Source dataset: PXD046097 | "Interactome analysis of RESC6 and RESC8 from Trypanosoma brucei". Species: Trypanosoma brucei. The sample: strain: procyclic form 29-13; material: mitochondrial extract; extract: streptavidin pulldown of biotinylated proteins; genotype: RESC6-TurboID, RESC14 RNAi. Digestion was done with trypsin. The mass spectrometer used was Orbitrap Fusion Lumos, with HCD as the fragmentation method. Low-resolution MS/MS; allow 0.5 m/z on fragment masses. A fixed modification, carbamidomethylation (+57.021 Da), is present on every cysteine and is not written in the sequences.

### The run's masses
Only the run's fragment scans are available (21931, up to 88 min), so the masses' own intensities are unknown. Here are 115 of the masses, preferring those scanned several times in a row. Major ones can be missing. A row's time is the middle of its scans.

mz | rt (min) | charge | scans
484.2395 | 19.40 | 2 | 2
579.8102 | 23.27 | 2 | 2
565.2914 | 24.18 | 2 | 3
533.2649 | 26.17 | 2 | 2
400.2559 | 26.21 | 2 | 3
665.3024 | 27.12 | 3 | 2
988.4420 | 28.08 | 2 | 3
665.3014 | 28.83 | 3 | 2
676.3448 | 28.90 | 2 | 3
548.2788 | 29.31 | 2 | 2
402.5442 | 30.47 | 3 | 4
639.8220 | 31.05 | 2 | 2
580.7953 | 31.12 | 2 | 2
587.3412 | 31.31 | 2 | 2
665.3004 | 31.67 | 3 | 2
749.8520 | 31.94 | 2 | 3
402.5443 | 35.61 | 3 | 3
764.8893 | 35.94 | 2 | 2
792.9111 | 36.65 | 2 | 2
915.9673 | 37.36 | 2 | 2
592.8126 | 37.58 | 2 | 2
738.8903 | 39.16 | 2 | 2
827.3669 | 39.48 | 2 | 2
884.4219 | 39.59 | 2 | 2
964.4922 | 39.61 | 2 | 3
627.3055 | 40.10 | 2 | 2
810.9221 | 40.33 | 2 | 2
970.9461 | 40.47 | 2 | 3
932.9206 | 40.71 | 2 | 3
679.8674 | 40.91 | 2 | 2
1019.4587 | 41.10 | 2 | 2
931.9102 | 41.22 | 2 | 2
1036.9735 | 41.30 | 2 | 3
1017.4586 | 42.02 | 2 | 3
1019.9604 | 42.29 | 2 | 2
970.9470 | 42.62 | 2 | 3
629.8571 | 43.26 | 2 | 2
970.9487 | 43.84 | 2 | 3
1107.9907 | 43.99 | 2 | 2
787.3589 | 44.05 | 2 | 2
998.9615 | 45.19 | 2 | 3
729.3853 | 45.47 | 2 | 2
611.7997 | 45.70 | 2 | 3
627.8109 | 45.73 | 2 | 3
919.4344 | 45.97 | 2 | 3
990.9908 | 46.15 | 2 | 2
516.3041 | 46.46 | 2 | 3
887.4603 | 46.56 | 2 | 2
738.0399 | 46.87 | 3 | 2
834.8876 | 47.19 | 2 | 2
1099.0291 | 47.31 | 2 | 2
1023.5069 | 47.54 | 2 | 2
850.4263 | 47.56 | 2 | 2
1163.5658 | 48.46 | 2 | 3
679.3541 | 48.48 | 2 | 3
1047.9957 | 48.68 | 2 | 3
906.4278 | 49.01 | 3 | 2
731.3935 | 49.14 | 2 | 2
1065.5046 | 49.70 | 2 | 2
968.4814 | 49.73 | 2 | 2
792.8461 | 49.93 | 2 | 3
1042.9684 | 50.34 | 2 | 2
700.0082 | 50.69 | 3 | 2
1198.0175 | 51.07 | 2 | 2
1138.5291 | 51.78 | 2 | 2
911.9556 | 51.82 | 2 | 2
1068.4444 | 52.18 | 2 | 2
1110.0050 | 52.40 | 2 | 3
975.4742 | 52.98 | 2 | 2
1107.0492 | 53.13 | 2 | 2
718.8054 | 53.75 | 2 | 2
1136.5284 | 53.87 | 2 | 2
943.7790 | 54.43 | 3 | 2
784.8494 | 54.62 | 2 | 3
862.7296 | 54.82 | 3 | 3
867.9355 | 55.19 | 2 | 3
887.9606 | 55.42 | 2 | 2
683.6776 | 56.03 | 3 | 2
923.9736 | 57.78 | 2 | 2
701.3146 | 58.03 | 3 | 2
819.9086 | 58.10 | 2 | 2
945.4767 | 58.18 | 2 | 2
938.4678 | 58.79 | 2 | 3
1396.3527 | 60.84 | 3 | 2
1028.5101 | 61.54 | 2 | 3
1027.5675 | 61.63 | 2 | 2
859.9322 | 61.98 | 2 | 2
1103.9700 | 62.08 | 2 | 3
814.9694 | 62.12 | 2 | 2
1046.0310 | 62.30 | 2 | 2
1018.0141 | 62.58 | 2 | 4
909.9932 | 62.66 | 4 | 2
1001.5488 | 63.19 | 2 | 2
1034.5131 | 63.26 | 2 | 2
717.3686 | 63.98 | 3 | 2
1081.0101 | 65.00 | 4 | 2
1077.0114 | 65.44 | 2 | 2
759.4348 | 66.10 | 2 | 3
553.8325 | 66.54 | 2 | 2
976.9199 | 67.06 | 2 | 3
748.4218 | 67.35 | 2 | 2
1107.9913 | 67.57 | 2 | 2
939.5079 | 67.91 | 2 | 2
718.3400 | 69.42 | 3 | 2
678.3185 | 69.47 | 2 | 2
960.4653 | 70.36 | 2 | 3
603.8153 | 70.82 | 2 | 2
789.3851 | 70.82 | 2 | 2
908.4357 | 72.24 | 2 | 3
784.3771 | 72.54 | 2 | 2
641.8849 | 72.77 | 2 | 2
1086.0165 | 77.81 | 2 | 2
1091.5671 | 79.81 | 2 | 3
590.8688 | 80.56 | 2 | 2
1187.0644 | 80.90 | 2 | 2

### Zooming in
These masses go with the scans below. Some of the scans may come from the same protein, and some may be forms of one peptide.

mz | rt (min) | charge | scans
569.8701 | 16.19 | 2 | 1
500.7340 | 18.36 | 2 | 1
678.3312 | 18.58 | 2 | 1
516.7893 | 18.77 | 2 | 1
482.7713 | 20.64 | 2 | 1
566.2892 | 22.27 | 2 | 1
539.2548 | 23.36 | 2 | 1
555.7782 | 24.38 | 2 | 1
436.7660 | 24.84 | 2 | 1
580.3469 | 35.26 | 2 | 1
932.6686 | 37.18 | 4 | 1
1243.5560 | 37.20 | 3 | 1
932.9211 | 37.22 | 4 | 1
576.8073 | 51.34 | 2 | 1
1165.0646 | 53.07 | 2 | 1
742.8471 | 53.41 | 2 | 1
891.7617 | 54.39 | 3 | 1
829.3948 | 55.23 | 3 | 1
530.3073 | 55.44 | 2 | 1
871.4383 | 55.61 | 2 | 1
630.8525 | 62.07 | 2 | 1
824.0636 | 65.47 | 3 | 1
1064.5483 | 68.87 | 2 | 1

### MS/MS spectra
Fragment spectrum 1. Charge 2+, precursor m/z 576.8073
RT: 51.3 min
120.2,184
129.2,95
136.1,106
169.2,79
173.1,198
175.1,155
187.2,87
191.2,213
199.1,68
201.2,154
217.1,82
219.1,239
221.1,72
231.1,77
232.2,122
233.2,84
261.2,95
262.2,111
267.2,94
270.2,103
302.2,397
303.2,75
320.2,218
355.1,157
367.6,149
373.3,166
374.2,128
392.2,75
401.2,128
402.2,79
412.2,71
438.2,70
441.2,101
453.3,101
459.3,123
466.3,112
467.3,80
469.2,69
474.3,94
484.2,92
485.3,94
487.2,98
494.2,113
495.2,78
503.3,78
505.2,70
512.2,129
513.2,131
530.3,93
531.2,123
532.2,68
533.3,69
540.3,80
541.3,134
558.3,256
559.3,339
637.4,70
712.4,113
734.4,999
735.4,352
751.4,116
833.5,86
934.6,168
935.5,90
Ranking:
1) AFTVPYIEGR | near certain, 99%
Protein: Translation initiation factor IF-2, putative (Tb08.30K1.810, Q57TS5)
Explained peaks: y6 = 734.4, b3-H2O = 302.2, y6 13C = 735.4, b2 = 219.1, b3 = 320.2, a2 = 191.2, imm(F) = 120.2, y8 = 934.6, y1 = 175.1, b2-H2O = 201.2, b4-H2O = 401.2, y2 = 232.2, imm(Y) = 136.1, y4 = 474.3, y8 13C = 935.5, y7 = 833.5, y5 = 637.4

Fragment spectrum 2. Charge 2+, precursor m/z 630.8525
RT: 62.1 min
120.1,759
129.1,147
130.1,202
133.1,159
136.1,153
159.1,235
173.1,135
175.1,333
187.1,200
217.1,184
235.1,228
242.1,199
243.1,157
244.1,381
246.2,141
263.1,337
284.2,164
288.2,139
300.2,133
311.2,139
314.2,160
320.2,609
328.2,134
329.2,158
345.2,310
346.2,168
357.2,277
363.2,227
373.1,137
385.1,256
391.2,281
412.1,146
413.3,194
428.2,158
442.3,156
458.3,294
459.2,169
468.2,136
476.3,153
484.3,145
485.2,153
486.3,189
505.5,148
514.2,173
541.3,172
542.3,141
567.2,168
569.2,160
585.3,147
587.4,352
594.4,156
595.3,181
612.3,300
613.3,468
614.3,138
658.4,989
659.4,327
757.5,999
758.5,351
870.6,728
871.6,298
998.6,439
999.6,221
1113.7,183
Ranking:
1) FDGALVAELVAR | near certain, 99%
Protein: Uncharacterized protein (Tb03.30P12.1020, Q57ZA6)
Explained peaks: y7 = 757.5, y6 = 658.4, y8 = 870.6, b3 = 320.2, y10 = 998.6, y5 = 587.4, y7 13C = 758.5, b2 = 263.1, y1 = 175.1, y6 13C = 659.4, y3 = 345.2, y8 13C = 871.6, y4 = 458.3, b4 = 391.2, a2 = 235.1, a4 = 363.2, y10 13C = 999.6, b5-H2O = 486.3, y11 = 1113.7, a5 = 476.3, b6-H2O = 585.3, y2 = 246.2, b4-H2O = 373.1, y3-NH3 = 328.2

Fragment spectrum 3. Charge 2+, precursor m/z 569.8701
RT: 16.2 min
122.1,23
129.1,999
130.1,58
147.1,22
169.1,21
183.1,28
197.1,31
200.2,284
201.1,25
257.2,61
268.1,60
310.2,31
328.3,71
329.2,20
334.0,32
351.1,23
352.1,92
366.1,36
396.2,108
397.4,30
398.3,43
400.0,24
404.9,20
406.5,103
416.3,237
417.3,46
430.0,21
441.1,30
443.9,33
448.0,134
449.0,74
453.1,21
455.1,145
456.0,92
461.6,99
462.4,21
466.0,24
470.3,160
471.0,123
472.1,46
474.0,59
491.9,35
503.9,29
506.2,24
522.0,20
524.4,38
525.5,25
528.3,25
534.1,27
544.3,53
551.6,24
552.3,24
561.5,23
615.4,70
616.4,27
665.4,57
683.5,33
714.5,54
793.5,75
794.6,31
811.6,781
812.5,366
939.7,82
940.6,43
Ranking:
1) AKKPVAKPTAK | near certain, 99%
Protein: Uncharacterized protein (Tb03.30P12.1020, Q57ZA6)
Explained peaks: y1-H2O = 129.1, y8 = 811.6, y8 13C = 812.5, b2 = 200.2, y4 = 416.3, y9^2 = 470.3, y8^2 = 406.5, b9^2 or y9-H2O^2 = 461.6, y9 = 939.7, y8-H2O = 793.5, b3 = 328.3, y6 = 615.4, y7 = 714.5, y5 = 544.3, y4 13C = 417.3, y4-H2O = 398.3, y9 13C = 940.6, b5 = 524.4, b3-H2O = 310.2, b2-NH3 = 183.1, y6 13C = 616.4, y1 = 147.1

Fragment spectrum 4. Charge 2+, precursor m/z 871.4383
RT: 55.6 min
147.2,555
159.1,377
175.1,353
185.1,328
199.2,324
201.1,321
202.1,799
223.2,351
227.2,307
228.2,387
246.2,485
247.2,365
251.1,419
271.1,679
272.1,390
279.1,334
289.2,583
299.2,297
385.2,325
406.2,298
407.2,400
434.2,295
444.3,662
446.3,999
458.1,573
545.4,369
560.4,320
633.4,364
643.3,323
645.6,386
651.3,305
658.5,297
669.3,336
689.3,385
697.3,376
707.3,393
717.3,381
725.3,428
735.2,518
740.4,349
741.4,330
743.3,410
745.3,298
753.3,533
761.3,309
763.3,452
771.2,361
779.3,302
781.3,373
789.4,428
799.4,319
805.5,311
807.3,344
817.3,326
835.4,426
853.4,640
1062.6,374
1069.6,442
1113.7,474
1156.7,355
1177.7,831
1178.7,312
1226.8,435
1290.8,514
Ranking:
1) SNSYLDEQM[+15.9949]LVSIVK | near certain, 99%
Protein: Present in the outer mitochondrial membrane proteome 10 (Tb11.01.4740, Q382L8)
Explained peaks: y4 = 446.3, y10 = 1177.7, b2 = 202.1, b3-H2O = 271.1, b3 = 289.2, y1 = 147.2, y11 = 1290.8, y2 = 246.2, y2-H2O = 228.2, y9 = 1062.6, y5 = 545.4, y10 13C = 1178.7, y7 = 805.5, y6 = 658.5, b4-H2O = 434.2

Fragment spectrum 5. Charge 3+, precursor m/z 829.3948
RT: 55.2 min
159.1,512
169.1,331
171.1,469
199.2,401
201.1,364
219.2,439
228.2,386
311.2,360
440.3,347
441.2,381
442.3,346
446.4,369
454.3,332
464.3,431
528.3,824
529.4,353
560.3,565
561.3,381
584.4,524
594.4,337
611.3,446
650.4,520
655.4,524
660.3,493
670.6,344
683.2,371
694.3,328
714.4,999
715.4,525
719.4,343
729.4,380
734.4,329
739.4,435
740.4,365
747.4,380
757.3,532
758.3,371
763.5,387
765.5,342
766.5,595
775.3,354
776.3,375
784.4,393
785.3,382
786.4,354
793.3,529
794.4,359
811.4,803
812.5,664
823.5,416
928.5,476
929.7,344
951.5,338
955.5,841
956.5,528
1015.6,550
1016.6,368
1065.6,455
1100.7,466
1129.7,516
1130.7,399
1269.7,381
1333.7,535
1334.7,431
Ranking:
1) TDKPAAAEGNPTGFNSTLWSM[+15.9949]FK | near certain, 99%
Protein: Uncharacterized protein (Tb03.30P12.1020, Q57ZA6)
Explained peaks: y5 = 714.4, b10 = 955.5, y4 = 528.3, y13^2 = 766.5, y8 = 1015.6, y11 = 1333.7, b10 13C = 956.5, y5 13C = 715.4, b6 = 584.4, b7 = 655.4, y9 = 1129.7, imm(W) = 159.1, y7 = 928.5, y11 13C = 1334.7, y9 13C = 1130.7, b8 = 784.4, y3 = 441.2, y8 13C = 1016.6, y4 13C = 529.4, y7 13C = 929.7

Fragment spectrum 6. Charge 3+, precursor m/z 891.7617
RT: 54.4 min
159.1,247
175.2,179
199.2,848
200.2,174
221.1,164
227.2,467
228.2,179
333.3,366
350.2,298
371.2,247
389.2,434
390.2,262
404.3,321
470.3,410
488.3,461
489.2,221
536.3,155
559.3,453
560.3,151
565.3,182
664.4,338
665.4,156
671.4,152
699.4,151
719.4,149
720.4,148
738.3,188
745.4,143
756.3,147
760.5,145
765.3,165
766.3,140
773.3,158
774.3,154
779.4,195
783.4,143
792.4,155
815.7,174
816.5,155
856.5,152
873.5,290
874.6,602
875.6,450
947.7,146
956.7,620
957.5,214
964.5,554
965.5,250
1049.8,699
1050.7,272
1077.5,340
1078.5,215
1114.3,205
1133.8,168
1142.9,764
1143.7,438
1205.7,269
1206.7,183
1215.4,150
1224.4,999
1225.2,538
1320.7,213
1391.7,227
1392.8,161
Ranking:
1) LLYGEWYTQQADKLGQDVCTER | near certain, 99%
Protein: Nodulin-like domain-containing protein (Tb07.10C21.20, Q582K8)
Explained peaks: y20^2 = 1224.4, a2 = 199.2, y19^2 = 1142.9, y17^2 = 1049.8, y16^2 = 956.7, y8 = 964.5, b2 = 227.2, y9 = 1077.5, y5 = 664.4, y10 = 1205.7, y8 13C = 965.5, imm(W) = 159.1, y12 = 1391.7, y9 13C = 1078.5, y11 = 1320.7, y18^2 = 1114.3, y6 = 779.4, y10 13C = 1206.7, y4 = 565.3, y1 = 175.2, y12 13C = 1392.8, y5 13C = 665.4, y13^2 = 760.5

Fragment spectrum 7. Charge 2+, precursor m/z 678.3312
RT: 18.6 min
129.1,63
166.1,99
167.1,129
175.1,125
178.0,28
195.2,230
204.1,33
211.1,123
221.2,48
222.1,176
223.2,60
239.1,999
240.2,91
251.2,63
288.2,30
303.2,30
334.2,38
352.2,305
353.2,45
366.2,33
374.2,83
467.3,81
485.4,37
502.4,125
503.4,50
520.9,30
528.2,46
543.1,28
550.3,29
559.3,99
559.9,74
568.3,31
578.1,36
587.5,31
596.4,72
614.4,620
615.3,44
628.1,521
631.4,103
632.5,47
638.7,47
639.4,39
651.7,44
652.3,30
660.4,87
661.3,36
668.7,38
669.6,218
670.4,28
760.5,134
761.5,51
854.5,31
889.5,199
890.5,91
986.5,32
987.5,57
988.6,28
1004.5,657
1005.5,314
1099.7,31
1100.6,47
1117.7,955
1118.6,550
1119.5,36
Ranking:
1) THLDEEEKAQR | near certain, 99%
Protein: Nodulin-like domain-containing protein (Tb07.10C21.20, Q582K8)
Explained peaks: b2 = 239.1, y9 = 1117.7, y8 = 1004.5, y5-NH3 = 614.4, y9 13C = 1118.6, y10^2 = 628.1, y8 13C = 1005.5, b3 = 352.2, precursor-H2O^2 = 669.6, y7 = 889.5, b2-NH3 = 222.1, y6 = 760.5, y1 = 175.1, y4 = 502.4, a2 = 211.1, y5 = 631.4, y9^2 = 559.3, y7 13C = 890.5, y3 = 374.2, b4 = 467.3, b5 = 596.4, y8-NH3 = 987.5, y6 13C = 761.5, y4 13C = 503.4, b2-H2O = 221.2, y5 13C = 632.5, y9-NH3 = 1100.6, b3 13C = 353.2, y5-NH3 13C = 615.3, b3-H2O = 334.2, y4-NH3 = 485.4, y8-H2O = 986.5, y9-H2O = 1099.7, a5 = 568.3, b7 = 854.5, y2 = 303.2, y8-NH3 13C = 988.6

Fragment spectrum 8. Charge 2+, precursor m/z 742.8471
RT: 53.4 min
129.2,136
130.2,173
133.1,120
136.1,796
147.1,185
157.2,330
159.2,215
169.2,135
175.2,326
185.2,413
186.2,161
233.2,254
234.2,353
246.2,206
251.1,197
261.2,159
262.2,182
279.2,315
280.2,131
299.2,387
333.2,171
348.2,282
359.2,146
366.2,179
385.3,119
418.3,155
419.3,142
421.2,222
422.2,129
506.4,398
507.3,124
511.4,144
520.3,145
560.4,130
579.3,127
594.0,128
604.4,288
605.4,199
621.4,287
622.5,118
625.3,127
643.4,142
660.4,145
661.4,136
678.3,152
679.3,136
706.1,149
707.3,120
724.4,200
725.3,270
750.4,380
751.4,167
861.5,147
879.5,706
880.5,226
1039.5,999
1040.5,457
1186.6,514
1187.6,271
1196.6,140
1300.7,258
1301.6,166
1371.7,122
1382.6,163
Ranking:
1) LANFCEEDFLAR | near certain, 99%
Protein: Translation initiation factor IF-2, putative (Tb08.30K1.810, Q57TS5)
Explained peaks: y8 = 1039.5, y7 = 879.5, y9 = 1186.6, y8 13C = 1040.5, b2 = 185.2, y4 = 506.4, b3 = 299.2, y6 = 750.4, a2 or y1-H2O = 157.2, y1 = 175.2, y5-NH3 = 604.4, y5 = 621.4, y9 13C = 1187.6, y10 = 1300.7, y7 13C = 880.5, y2 = 246.2, y6 13C = 751.4, y10 13C = 1301.6, a4 = 418.3, y7-H2O = 861.5, y3 = 359.2, y8^2 = 520.3, y9^2 = 594.0, y4 13C = 507.3, y11 = 1371.7, y5 13C = 622.5

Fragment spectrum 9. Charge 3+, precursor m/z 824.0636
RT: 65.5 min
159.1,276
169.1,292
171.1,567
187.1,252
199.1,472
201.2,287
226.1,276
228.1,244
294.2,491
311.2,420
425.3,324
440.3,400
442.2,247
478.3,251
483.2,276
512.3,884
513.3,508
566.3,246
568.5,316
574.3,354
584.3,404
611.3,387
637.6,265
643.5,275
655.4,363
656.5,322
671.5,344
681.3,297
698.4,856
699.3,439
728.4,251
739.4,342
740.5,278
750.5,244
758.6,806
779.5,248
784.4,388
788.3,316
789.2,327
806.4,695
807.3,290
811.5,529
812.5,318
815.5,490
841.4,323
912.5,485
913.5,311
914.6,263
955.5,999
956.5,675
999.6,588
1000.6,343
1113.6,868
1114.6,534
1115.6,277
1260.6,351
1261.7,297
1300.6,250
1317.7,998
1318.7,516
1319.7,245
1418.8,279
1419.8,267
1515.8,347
Compared with scan 5, this peptide measures about 15.99 Da lighter. Recurring here: that scan's b6, b7, b8 and b10. Shifted by that mass: that scan's y3 to 425.3, y4 to 512.3, y5 to 698.4, y7 to 912.5, y8 to 999.6.
Ranking:
1) TDKPAAAEGNPTGFNSTLWSMFK | near certain, 99%
Protein: Uncharacterized protein (Tb03.30P12.1020, Q57ZA6)
Explained peaks: b10 = 955.5, y11 = 1317.7, y4 = 512.3, y9 = 1113.6, y5 = 698.4, y13^2 = 758.6, b10 13C = 956.5, y8 = 999.6, y9 13C = 1114.6, y6 = 811.5, y11 13C = 1318.7, y2 = 294.2, y14^2 = 815.5, y7 = 912.5, b2-H2O = 199.1, y5 13C = 699.3, b6 = 584.3, b8 = 784.4, b7 = 655.4, y10 = 1260.6, y13 = 1515.8, y8 13C = 1000.6, y3 = 425.3, b9 = 841.4, y6 13C = 812.5, y7 13C = 913.5, y5-NH3 = 681.3, y10 13C = 1261.7, y12 = 1418.8, imm(W) = 159.1, y12 13C = 1419.8, b10^2 = 478.3, y11-NH3 = 1300.6, b4 = 442.2, b6-H2O = 566.3

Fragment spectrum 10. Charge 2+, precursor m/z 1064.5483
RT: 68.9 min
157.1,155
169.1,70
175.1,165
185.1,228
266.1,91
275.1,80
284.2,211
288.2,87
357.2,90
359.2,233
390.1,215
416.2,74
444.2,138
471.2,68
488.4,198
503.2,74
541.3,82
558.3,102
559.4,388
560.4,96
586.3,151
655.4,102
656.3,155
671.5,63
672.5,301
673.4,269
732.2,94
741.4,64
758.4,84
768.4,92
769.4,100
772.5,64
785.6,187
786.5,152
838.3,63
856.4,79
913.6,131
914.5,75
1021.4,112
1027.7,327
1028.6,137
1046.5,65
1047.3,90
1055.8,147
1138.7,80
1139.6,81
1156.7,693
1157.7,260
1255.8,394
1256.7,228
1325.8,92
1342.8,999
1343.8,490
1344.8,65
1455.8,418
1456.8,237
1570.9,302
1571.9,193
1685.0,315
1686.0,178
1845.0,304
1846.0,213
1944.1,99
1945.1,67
Ranking:
1) SPVCNDLSVENQLLAEALR | very likely, 90%
Protein: Present in the outer mitochondrial membrane proteome 10 (Tb11.01.4740, Q382L8)
Explained peaks: y12 = 1342.8, y10 = 1156.7, y12 13C = 1343.8, y13 = 1455.8, y11 = 1255.8, y5 = 559.4, y9 = 1027.7, y15 = 1685.0, y16 = 1845.0, y14 = 1570.9, y6 = 672.5, b6 = 673.4, y10 13C = 1157.7, y3 = 359.2, y11 13C = 1256.7, b2 = 185.1, y16 13C = 1846.0, b3 = 284.2, y4 = 488.4, y14 13C = 1571.9, y7 = 785.6, y15 13C = 1686.0, y1 = 175.1, a2 = 157.1, b6-NH3 = 656.3, b7 = 786.5, precursor-H2O^2 = 1055.8, b4 = 444.2, y9 13C = 1028.6, y8 = 913.6, y18^2 = 1021.4, b5 = 558.3, b6-H2O = 655.4, b7-NH3 = 769.4, y17 = 1944.1, y5 13C = 560.4, b7-H2O = 768.4, y12-NH3 = 1325.8, b3-H2O = 266.1, y2 = 288.2, a7 = 758.4, b5-NH3 = 541.3, y10-NH3 = 1139.6, y10-H2O = 1138.7, b8-NH3 = 856.4, y8 13C = 914.5, a4 = 416.2, y4-NH3 = 471.2, y17 13C = 1945.1

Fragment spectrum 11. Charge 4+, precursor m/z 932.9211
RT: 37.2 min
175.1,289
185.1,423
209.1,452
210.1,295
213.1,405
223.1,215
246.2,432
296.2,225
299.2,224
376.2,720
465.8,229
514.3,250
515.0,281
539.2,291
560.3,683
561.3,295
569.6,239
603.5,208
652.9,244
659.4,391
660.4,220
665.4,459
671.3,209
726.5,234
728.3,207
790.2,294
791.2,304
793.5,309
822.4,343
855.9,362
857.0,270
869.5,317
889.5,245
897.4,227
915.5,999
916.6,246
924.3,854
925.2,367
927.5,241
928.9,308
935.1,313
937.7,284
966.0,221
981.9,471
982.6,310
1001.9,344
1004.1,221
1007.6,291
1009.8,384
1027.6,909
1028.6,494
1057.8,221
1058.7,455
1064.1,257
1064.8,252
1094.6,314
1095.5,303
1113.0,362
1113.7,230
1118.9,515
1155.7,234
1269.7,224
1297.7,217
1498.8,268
Ranking:
1) DPYYYNQFHNQQQQYNQQANQPHQSQQFR via the M+1 peak | very likely, 85%
Protein: Uncharacterized protein (Tb03.30P12.1020, Q57ZA6)
Explained peaks: y8 = 1027.6, b3 = 376.2, y4-H2O = 560.3, y8 13C = 1028.6, y5 = 665.4, a2 = 185.1, b2 = 213.1, b15^2 or y24^3 = 1009.8, y14^2 = 855.9, y16^2 = 1001.9, y6 = 793.5, y4-H2O 13C = 561.3, b4 = 539.2, y1 = 175.1, y15^2 = 937.7, y25^3 = 1064.1, y8^2 = 514.3, b7-NH3 = 927.5, y9 = 1155.7, y7^2 = 465.8, y10 = 1269.7

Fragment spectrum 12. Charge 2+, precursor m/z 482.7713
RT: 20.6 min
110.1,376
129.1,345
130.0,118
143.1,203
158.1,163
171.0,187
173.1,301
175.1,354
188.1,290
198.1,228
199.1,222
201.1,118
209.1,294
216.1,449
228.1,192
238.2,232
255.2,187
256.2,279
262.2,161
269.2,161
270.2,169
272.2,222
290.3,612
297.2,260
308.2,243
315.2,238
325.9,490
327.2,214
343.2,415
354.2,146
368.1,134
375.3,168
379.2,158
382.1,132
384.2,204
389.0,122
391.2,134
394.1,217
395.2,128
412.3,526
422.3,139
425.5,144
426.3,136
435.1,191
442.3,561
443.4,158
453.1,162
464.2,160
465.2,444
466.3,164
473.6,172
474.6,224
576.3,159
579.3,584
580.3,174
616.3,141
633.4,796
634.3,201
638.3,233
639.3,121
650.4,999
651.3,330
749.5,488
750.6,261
Ranking:
1) NTVAHVAPR | near certain, 99%
Protein: Uncharacterized protein (Tb10.61.2190, Q388F0)
Explained peaks: y6 = 650.4, y5^2 = 290.3, y5 = 579.3, y4 = 442.3, y6^2 = 325.9, y7 = 749.5, b2 = 216.1, y3 = 343.2, imm(H) = 110.1, y1 = 175.1, y6 13C = 651.3, a2 = 188.1, y7 13C = 750.6, b3-H2O = 297.2, b3 = 315.2, b2-H2O = 198.1, y2 = 272.2, y2-NH3 = 255.2, y5 13C = 580.3, y7^2 = 375.3, y1-NH3 = 158.1, y4 13C = 443.4

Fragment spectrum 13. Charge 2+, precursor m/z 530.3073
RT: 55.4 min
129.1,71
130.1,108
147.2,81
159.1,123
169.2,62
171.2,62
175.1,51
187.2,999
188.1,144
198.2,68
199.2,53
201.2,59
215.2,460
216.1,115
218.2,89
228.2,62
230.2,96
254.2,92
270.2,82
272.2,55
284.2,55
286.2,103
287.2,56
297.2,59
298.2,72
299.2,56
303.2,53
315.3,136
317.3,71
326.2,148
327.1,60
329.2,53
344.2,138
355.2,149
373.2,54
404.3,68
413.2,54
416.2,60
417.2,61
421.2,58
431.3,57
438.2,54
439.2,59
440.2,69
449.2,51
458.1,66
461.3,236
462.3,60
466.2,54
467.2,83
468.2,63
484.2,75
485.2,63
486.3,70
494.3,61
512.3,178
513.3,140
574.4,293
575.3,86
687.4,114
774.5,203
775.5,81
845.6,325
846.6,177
Ranking:
1) DVASIIGSVAK | near certain, 99%
Protein: Uncharacterized protein (Tb03.30P12.1020, Q57ZA6)
Explained peaks: a2 = 187.2, b2 = 215.2, y9 = 845.6, y6 = 574.4, y5 = 461.3, y8 = 774.5, y9 13C = 846.6, b4-H2O = 355.2, y7 = 687.4, y1-NH3 = 130.1, b3 = 286.2, y2 = 218.2, y6 13C = 575.3, y1 = 147.2, y8 13C = 775.5, y3 = 317.3, y1-H2O = 129.1, b5 = 486.3, y4 = 404.3, y5 13C = 462.3, y2-NH3 = 201.2, b4 = 373.2

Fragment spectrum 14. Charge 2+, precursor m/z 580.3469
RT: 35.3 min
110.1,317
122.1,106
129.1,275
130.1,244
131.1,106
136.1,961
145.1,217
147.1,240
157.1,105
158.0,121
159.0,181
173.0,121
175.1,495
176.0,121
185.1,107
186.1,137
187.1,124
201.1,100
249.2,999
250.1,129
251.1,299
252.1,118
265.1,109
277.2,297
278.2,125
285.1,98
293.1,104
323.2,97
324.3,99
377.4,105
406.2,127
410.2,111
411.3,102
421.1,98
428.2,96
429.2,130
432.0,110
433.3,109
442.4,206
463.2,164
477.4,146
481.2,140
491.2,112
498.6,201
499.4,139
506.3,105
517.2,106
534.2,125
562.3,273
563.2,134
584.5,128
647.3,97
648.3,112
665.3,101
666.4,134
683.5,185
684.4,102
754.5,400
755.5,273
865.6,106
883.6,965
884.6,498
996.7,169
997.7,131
Ranking:
1) YLEAVRPLAK | near certain, 99%
Protein: Uncharacterized protein (Tb03.30P12.1020, Q57ZA6)
Explained peaks: a2 = 249.2, y8 = 883.6, y8 13C = 884.6, y7 = 754.5, b2 = 277.2, y1-H2O = 129.1, y1 = 147.1, y8^2 = 442.4, y6 = 683.5, y9 = 996.7, b4 = 477.4, y9 13C = 997.7, y5 = 584.5, b3 = 406.2, y8-H2O = 865.6, y6 13C = 684.4, y4 = 428.2

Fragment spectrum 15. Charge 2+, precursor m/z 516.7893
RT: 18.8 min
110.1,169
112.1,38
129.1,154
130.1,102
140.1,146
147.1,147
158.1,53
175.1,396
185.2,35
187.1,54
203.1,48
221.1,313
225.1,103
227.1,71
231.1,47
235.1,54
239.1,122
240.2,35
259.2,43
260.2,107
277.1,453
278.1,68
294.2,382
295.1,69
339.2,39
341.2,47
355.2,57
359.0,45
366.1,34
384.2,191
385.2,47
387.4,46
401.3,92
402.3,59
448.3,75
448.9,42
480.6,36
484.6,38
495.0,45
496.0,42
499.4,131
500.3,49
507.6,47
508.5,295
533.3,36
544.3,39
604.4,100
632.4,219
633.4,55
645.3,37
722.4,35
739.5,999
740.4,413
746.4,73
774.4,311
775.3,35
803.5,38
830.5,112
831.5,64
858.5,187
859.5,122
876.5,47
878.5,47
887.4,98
Ranking:
1) HRPAAVPER | near certain, 99%
Protein: Uncharacterized protein (Tb03.30P12.1020, Q57ZA6)
Explained peaks: y7 = 739.5, b2-NH3 or y5-H2O^2 = 277.1, y7 13C = 740.4, y1 = 175.1, b2 = 294.2, b6 = 632.4, y3-NH3 = 384.2, b8 = 858.5, b8 13C = 859.5, a8 = 830.5, a6 = 604.4, y3 = 401.3, y8^2 = 448.3, b6 13C = 633.4, y1-NH3 = 158.1, y8-NH3 = 878.5, y3-NH3 13C = 385.2, b5 = 533.3, y7-NH3 = 722.4

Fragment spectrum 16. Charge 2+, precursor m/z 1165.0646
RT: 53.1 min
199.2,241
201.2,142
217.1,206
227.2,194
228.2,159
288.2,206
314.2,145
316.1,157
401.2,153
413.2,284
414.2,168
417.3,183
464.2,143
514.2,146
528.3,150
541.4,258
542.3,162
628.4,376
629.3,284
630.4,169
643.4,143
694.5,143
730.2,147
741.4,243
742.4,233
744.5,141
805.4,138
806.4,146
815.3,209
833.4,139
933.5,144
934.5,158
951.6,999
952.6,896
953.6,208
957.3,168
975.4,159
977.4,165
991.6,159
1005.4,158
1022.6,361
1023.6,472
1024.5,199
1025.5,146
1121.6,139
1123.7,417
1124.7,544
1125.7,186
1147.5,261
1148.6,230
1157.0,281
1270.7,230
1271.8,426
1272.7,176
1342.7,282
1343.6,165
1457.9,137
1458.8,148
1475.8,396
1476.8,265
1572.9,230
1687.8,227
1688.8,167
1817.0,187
Ranking:
1) LLSEAEDDDAFTAPILSGAHEK | near certain, 99%
Protein: Present in the outer mitochondrial membrane proteome 10 (Tb11.01.4740, Q382L8)
Explained peaks: y9 = 951.6, y11 = 1123.7, b14 = 1475.8, y6 = 628.4, y10 = 1022.6, y3 = 413.2, b14 13C = 1476.8, y5 = 541.4, y7 = 741.4, a2 = 199.2, y12 = 1270.7, b2 = 227.2, y9-NH3 = 934.5, b5 = 514.2, b3 = 314.2, b6 = 643.4

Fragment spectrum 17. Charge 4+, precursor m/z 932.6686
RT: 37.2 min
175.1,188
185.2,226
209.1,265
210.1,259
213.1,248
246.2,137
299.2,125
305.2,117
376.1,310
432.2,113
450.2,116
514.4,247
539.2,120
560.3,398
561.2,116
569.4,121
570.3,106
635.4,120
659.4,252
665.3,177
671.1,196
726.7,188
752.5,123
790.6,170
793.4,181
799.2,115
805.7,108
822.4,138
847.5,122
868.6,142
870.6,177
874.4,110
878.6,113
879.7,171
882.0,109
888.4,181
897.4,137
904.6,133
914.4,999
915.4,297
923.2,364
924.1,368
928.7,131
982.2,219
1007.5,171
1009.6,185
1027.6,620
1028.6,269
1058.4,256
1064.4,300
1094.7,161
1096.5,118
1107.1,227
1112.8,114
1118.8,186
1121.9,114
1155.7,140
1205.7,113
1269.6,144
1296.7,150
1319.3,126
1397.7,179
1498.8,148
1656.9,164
Ranking:
1) DPYYYNQFHNQQQQYNQQANQPHQSQQFR | near certain, 99%
Protein: Uncharacterized protein (Tb03.30P12.1020, Q57ZA6)
Explained peaks: y8 = 1027.6, y4-H2O = 560.3, b3 = 376.1, y8 13C = 1028.6, b2 = 213.1, y8^2 = 514.4, a2 = 185.2, y1 = 175.1, b15^2 or y24^3 = 1009.6, y6 = 793.4, y5 = 665.3, y10 = 1269.6, y9 = 1155.7, y21^2 = 1319.3, y10^2 = 635.4, b4 = 539.2, y4-H2O 13C = 561.2, y3 = 450.2, y3-H2O = 432.2

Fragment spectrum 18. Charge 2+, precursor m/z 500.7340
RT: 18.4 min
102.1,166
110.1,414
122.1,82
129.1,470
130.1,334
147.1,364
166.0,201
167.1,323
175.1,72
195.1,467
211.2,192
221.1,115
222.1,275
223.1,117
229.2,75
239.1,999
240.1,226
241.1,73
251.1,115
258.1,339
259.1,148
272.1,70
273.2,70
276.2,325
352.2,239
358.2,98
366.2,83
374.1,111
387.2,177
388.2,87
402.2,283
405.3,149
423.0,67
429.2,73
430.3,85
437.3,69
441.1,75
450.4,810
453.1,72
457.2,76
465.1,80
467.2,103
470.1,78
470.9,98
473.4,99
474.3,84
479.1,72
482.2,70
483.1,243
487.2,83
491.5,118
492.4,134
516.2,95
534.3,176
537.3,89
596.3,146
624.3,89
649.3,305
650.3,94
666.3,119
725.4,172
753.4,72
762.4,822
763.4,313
Compared with scan 7, this peptide measures about 355.19 Da lighter. Shared peaks include scan 7's b2, b3, b4 and b5. Moved by the same mass: scan 7's y4 to 147.1 (y1 here), y5 to 276.2 (y2 here), y6 to 405.3 (y3 here), y7 to 534.3 (y4 here), y8 to 649.3 (y5 here).
Ranking:
1) THLDEEEK | near certain, 99%
Protein: Nodulin-like domain-containing protein (Tb07.10C21.20, Q582K8)
Explained peaks: b2 = 239.1, y6 = 762.4, y7^2 = 450.4, y1-H2O = 129.1, imm(H) = 110.1, y1 = 147.1, y2 = 276.2, y6 13C = 763.4, y5 = 649.3, b3 = 352.2, a2 = 211.2, y3-H2O = 387.2, y4 = 534.3, b6 = 725.4, y3 = 405.3, b5 = 596.3, b2-H2O = 221.1, b4 = 467.2, y4-H2O = 516.2, y5 13C = 650.3

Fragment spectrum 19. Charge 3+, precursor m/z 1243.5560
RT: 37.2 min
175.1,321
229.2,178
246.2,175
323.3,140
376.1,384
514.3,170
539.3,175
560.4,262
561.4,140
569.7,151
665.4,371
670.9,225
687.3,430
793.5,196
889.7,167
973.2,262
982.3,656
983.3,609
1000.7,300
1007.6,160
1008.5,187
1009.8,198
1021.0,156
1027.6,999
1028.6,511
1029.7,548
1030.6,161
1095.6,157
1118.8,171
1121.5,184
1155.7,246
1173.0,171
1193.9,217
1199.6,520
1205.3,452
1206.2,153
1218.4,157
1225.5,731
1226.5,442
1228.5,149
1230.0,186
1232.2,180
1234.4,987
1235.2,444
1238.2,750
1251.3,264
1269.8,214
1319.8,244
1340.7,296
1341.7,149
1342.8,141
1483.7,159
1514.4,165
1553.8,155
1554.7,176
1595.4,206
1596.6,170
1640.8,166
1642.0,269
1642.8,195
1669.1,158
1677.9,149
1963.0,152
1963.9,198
Ranking:
1) DPYYYNQFHNQQQQYNQQANQPHQSQQFR via the M+1 peak | long shot, 25%
2) DPYYYNQFHNQQQQYN[+0.9840]QQANQPHQSQQFR | long shot, 15%
3) DPYYYNQFHNQQQ[+0.9840]QYNQQANQPHQSQQFR | long shot, 10%
4) DPYYYNQFHNQQ[+0.9840]QQYNQQANQPHQSQQFR | long shot, 10%
Protein: Uncharacterized protein (Tb03.30P12.1020, Q57ZA6), if the peptide is right
Explained peaks, assuming the first: y8 = 1027.6, y8 13C = 1028.6, y28^3 = 1205.3, b3 = 376.1, y5 = 665.4, y1 = 175.1, b15-H2O^2 = 1000.7, y11 = 1340.7, y4-H2O = 560.4, y9 = 1155.7, y11^2 = 670.9, y19^2 = 1193.9, y10 = 1269.8, y25^2 = 1595.4, b15^2 or y24^3 = 1009.8, y6 = 793.5, b19^2 = 1230.0, b17-H2O^2 = 1121.5, b4 = 539.3, y8^2 = 514.3, y11 13C = 1341.7, b9 = 1228.5

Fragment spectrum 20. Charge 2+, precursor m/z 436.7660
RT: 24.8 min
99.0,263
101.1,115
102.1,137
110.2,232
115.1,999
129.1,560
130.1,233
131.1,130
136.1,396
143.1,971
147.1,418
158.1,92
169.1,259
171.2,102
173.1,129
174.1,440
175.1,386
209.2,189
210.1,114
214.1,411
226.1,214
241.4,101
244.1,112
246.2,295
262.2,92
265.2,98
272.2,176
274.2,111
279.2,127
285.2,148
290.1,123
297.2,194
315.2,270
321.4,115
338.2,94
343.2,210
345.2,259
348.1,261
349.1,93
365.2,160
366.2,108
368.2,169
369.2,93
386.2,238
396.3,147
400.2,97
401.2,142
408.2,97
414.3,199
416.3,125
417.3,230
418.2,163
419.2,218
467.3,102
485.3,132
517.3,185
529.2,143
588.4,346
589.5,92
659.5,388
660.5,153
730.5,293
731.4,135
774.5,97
Ranking:
1) AAAAATAVVK | near certain, 99%
Protein: Uncharacterized protein (Tb03.30P12.1020, Q57ZA6)
Explained peaks: a2 = 115.1, b2 = 143.1, y1-H2O = 129.1, y1 = 147.1, b3 = 214.1, y7 = 659.5, y6 = 588.4, y2 = 246.2, y8 = 730.5, y3 = 345.2, y5 = 517.3, y7 13C = 660.5, b4 = 285.2, y9^2 = 401.2, y8 13C = 731.4, y4 = 416.3, b5-H2O = 338.2, y6 13C = 589.5

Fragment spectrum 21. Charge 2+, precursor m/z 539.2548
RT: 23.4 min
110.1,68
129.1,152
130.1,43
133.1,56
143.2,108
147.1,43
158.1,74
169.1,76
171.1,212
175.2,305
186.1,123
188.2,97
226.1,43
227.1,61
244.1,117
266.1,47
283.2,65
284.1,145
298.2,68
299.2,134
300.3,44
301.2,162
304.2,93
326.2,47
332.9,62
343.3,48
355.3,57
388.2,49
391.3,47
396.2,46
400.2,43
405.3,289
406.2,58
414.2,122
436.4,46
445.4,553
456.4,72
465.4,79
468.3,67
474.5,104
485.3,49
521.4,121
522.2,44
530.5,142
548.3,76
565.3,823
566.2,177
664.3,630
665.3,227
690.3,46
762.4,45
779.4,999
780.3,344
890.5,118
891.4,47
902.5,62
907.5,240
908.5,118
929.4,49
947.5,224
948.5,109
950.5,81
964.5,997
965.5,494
Compared with scan 6, this peptide measures about 1595.77 Da lighter. Recurring here: that scan's y1, y4, y5, y6 and y8.
Ranking:
1) LGQDVCTER | near certain, 99%
Protein: Nodulin-like domain-containing protein (Tb07.10C21.20, Q582K8)
Explained peaks: y6 = 779.4, y8 = 964.5, y4 = 565.3, y5 = 664.3, y7-H2O^2 = 445.4, y8 13C = 965.5, y6 13C = 780.3, y1 = 175.2, y3 = 405.3, y7 = 907.5, y5 13C = 665.3, y8-NH3 = 947.5, b2 = 171.1, y4 13C = 566.2, precursor-H2O^2 = 530.5, b3 = 299.2, b4 = 414.2, y7-NH3 = 890.5, y7 13C = 908.5, y8-NH3 13C = 948.5, a2 = 143.2, y2 = 304.2, y4-NH3 = 548.3, y1-NH3 = 158.1, y4^2 = 283.2, y3 13C = 406.2, y3-NH3 = 388.2, a5 = 485.3, y7-NH3 13C = 891.4, b4-H2O = 396.2, y6-NH3 = 762.4

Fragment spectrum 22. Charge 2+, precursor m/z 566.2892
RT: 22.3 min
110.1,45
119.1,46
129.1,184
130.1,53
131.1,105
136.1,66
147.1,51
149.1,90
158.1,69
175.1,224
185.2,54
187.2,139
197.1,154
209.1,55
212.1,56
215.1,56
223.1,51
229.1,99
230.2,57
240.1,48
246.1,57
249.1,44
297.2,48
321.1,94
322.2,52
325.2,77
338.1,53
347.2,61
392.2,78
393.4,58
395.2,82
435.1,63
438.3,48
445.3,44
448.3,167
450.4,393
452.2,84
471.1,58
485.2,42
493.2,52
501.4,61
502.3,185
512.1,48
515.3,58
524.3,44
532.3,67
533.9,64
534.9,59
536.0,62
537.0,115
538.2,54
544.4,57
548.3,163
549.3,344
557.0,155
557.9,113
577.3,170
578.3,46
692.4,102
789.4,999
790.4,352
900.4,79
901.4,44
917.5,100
Ranking:
1) LTQPDETTAR | near certain, 99%
Protein: Uncharacterized protein (Tb03.30P12.1020, Q57ZA6)
Explained peaks: y7 = 789.4, y8-H2O^2 = 450.4, y7 13C = 790.4, y1 = 175.1, y5 = 577.3, y4 = 448.3, b2-H2O = 197.1, a2 = 187.2, y6 = 692.4, y8 = 917.5, y2-NH3 = 229.1, y7^2 = 395.2, y8-NH3 = 900.4, b3-H2O = 325.2, y1-NH3 = 158.1, y3 = 347.2, y2 = 246.1, b2 = 215.1, b5-NH3 = 538.2, y5 13C = 578.3, y8-NH3 13C = 901.4

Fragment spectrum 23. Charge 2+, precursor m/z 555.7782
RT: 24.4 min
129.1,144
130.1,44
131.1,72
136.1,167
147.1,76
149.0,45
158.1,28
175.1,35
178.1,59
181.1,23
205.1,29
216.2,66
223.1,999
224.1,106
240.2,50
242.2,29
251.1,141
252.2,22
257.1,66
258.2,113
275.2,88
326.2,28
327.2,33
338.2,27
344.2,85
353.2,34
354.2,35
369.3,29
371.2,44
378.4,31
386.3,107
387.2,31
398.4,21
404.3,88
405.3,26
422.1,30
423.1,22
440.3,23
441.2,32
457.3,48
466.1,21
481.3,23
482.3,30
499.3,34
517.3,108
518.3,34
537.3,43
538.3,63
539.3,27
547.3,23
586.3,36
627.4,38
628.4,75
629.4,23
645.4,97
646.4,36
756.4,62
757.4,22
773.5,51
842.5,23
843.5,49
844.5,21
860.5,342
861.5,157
Ranking:
1) SYSQQLEQK | near certain, 99%
Protein: Uncharacterized protein (Tb03.30P12.1020, Q57ZA6)
Explained peaks: a2 = 223.1, y7 = 860.5, imm(Y) = 136.1, y7 13C = 861.5, y1-H2O = 129.1, b2 = 251.1, y2-NH3 = 258.2, y4 = 517.3, y3-H2O = 386.3, y5 = 645.4, y2 = 275.2, y3 = 404.3, y1 = 147.1, y5-NH3 = 628.4, y2-H2O = 257.1, y6-NH3 = 756.4, y6 = 773.5, y7-NH3 = 843.5, y5-H2O = 627.4, y5 13C = 646.4, y4 13C = 518.3, y4-H2O = 499.3, b3 = 338.2, y3 13C = 405.3, y5-NH3 13C = 629.4, y7-H2O = 842.5, y6-NH3 13C = 757.4, y7-NH3 13C = 844.5, b4 = 466.1

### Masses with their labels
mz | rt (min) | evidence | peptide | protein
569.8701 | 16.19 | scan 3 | AKKPVAKPTAK | Uncharacterized protein (Q57ZA6)
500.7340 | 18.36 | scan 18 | THLDEEEK | Tb07.10C21.20
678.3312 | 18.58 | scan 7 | THLDEEEKAQR | Tb07.10C21.20
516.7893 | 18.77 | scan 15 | HRPAAVPER | Uncharacterized protein (Q57ZA6)
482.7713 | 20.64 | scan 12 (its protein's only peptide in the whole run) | NTVAHVAPR | Uncharacterized protein (Q388F0) (rests on one peptide)
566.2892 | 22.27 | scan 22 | LTQPDETTAR | Uncharacterized protein (Q57ZA6)
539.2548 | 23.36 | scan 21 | LGQDVCTER | Tb07.10C21.20
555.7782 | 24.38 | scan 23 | SYSQQLEQK | Uncharacterized protein (Q57ZA6)
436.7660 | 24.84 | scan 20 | AAAAATAVVK | Uncharacterized protein (Q57ZA6)
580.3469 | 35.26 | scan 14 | YLEAVRPLAK | Uncharacterized protein (Q57ZA6)
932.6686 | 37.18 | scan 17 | DPYYYNQFHNQQQQYNQQANQPHQSQQFR | Uncharacterized protein (Q57ZA6)
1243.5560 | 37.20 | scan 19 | DPYYYNQFHNQQQQYNQQANQPHQSQQFR via the M+1 peak (only a guess) | Uncharacterized protein (Q57ZA6), if the peptide is right
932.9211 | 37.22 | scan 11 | DPYYYNQFHNQQQQYNQQANQPHQSQQFR via the M+1 peak | Uncharacterized protein (Q57ZA6)
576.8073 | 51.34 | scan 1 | AFTVPYIEGR | Tb08.30K1.810
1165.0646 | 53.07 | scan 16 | LLSEAEDDDAFTAPILSGAHEK | Present in the outer mitochondrial membrane proteome 10 (Q382L8)
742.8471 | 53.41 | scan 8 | LANFCEEDFLAR | Tb08.30K1.810
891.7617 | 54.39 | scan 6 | LLYGEWYTQQADKLGQDVCTER | Tb07.10C21.20
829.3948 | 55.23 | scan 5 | TDKPAAAEGNPTGFNSTLWSM[+15.9949]FK | Uncharacterized protein (Q57ZA6)
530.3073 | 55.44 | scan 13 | DVASIIGSVAK | Uncharacterized protein (Q57ZA6)
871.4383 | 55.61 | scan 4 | SNSYLDEQM[+15.9949]LVSIVK | Present in the outer mitochondrial membrane proteome 10 (Q382L8)
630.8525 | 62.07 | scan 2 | FDGALVAELVAR | Uncharacterized protein (Q57ZA6)
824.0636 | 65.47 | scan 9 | TDKPAAAEGNPTGFNSTLWSMFK | Uncharacterized protein (Q57ZA6)
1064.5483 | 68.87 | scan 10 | SPVCNDLSVENQLLAEALR | Present in the outer mitochondrial membrane proteome 10 (Q382L8)

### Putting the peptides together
- Scans 1 and 8: 2 peptides of Translation initiation factor IF-2, putative (Tb08.30K1.810, Q57TS5). These scans cover residues 38-49 and 212-221 of its 864 residues.
- Scans 2, 3, 5, 9, 11, 13, 14, 15, 17, 20, 22 and 23: 10 peptides of Uncharacterized protein (Tb03.30P12.1020, Q57ZA6). These scans cover residues 287-297, 499-510, 633-642, 704-713, 902-924, 988-1005, 1120-1148, 1426-1435 and 1536-1546 of its 1572 residues. Scan 19 may belong here too.
- Scans 4, 10 and 16: 3 peptides of Present in the outer mitochondrial membrane proteome 10 (Tb11.01.4740, Q382L8). These scans cover residues 30-51, 61-79 and 376-390 of its 560 residues.
- Scans 6, 7, 18 and 21: 4 peptides of Nodulin-like domain-containing protein (Tb07.10C21.20, Q582K8). These scans cover residues 218-228 and 506-527 of its 596 residues.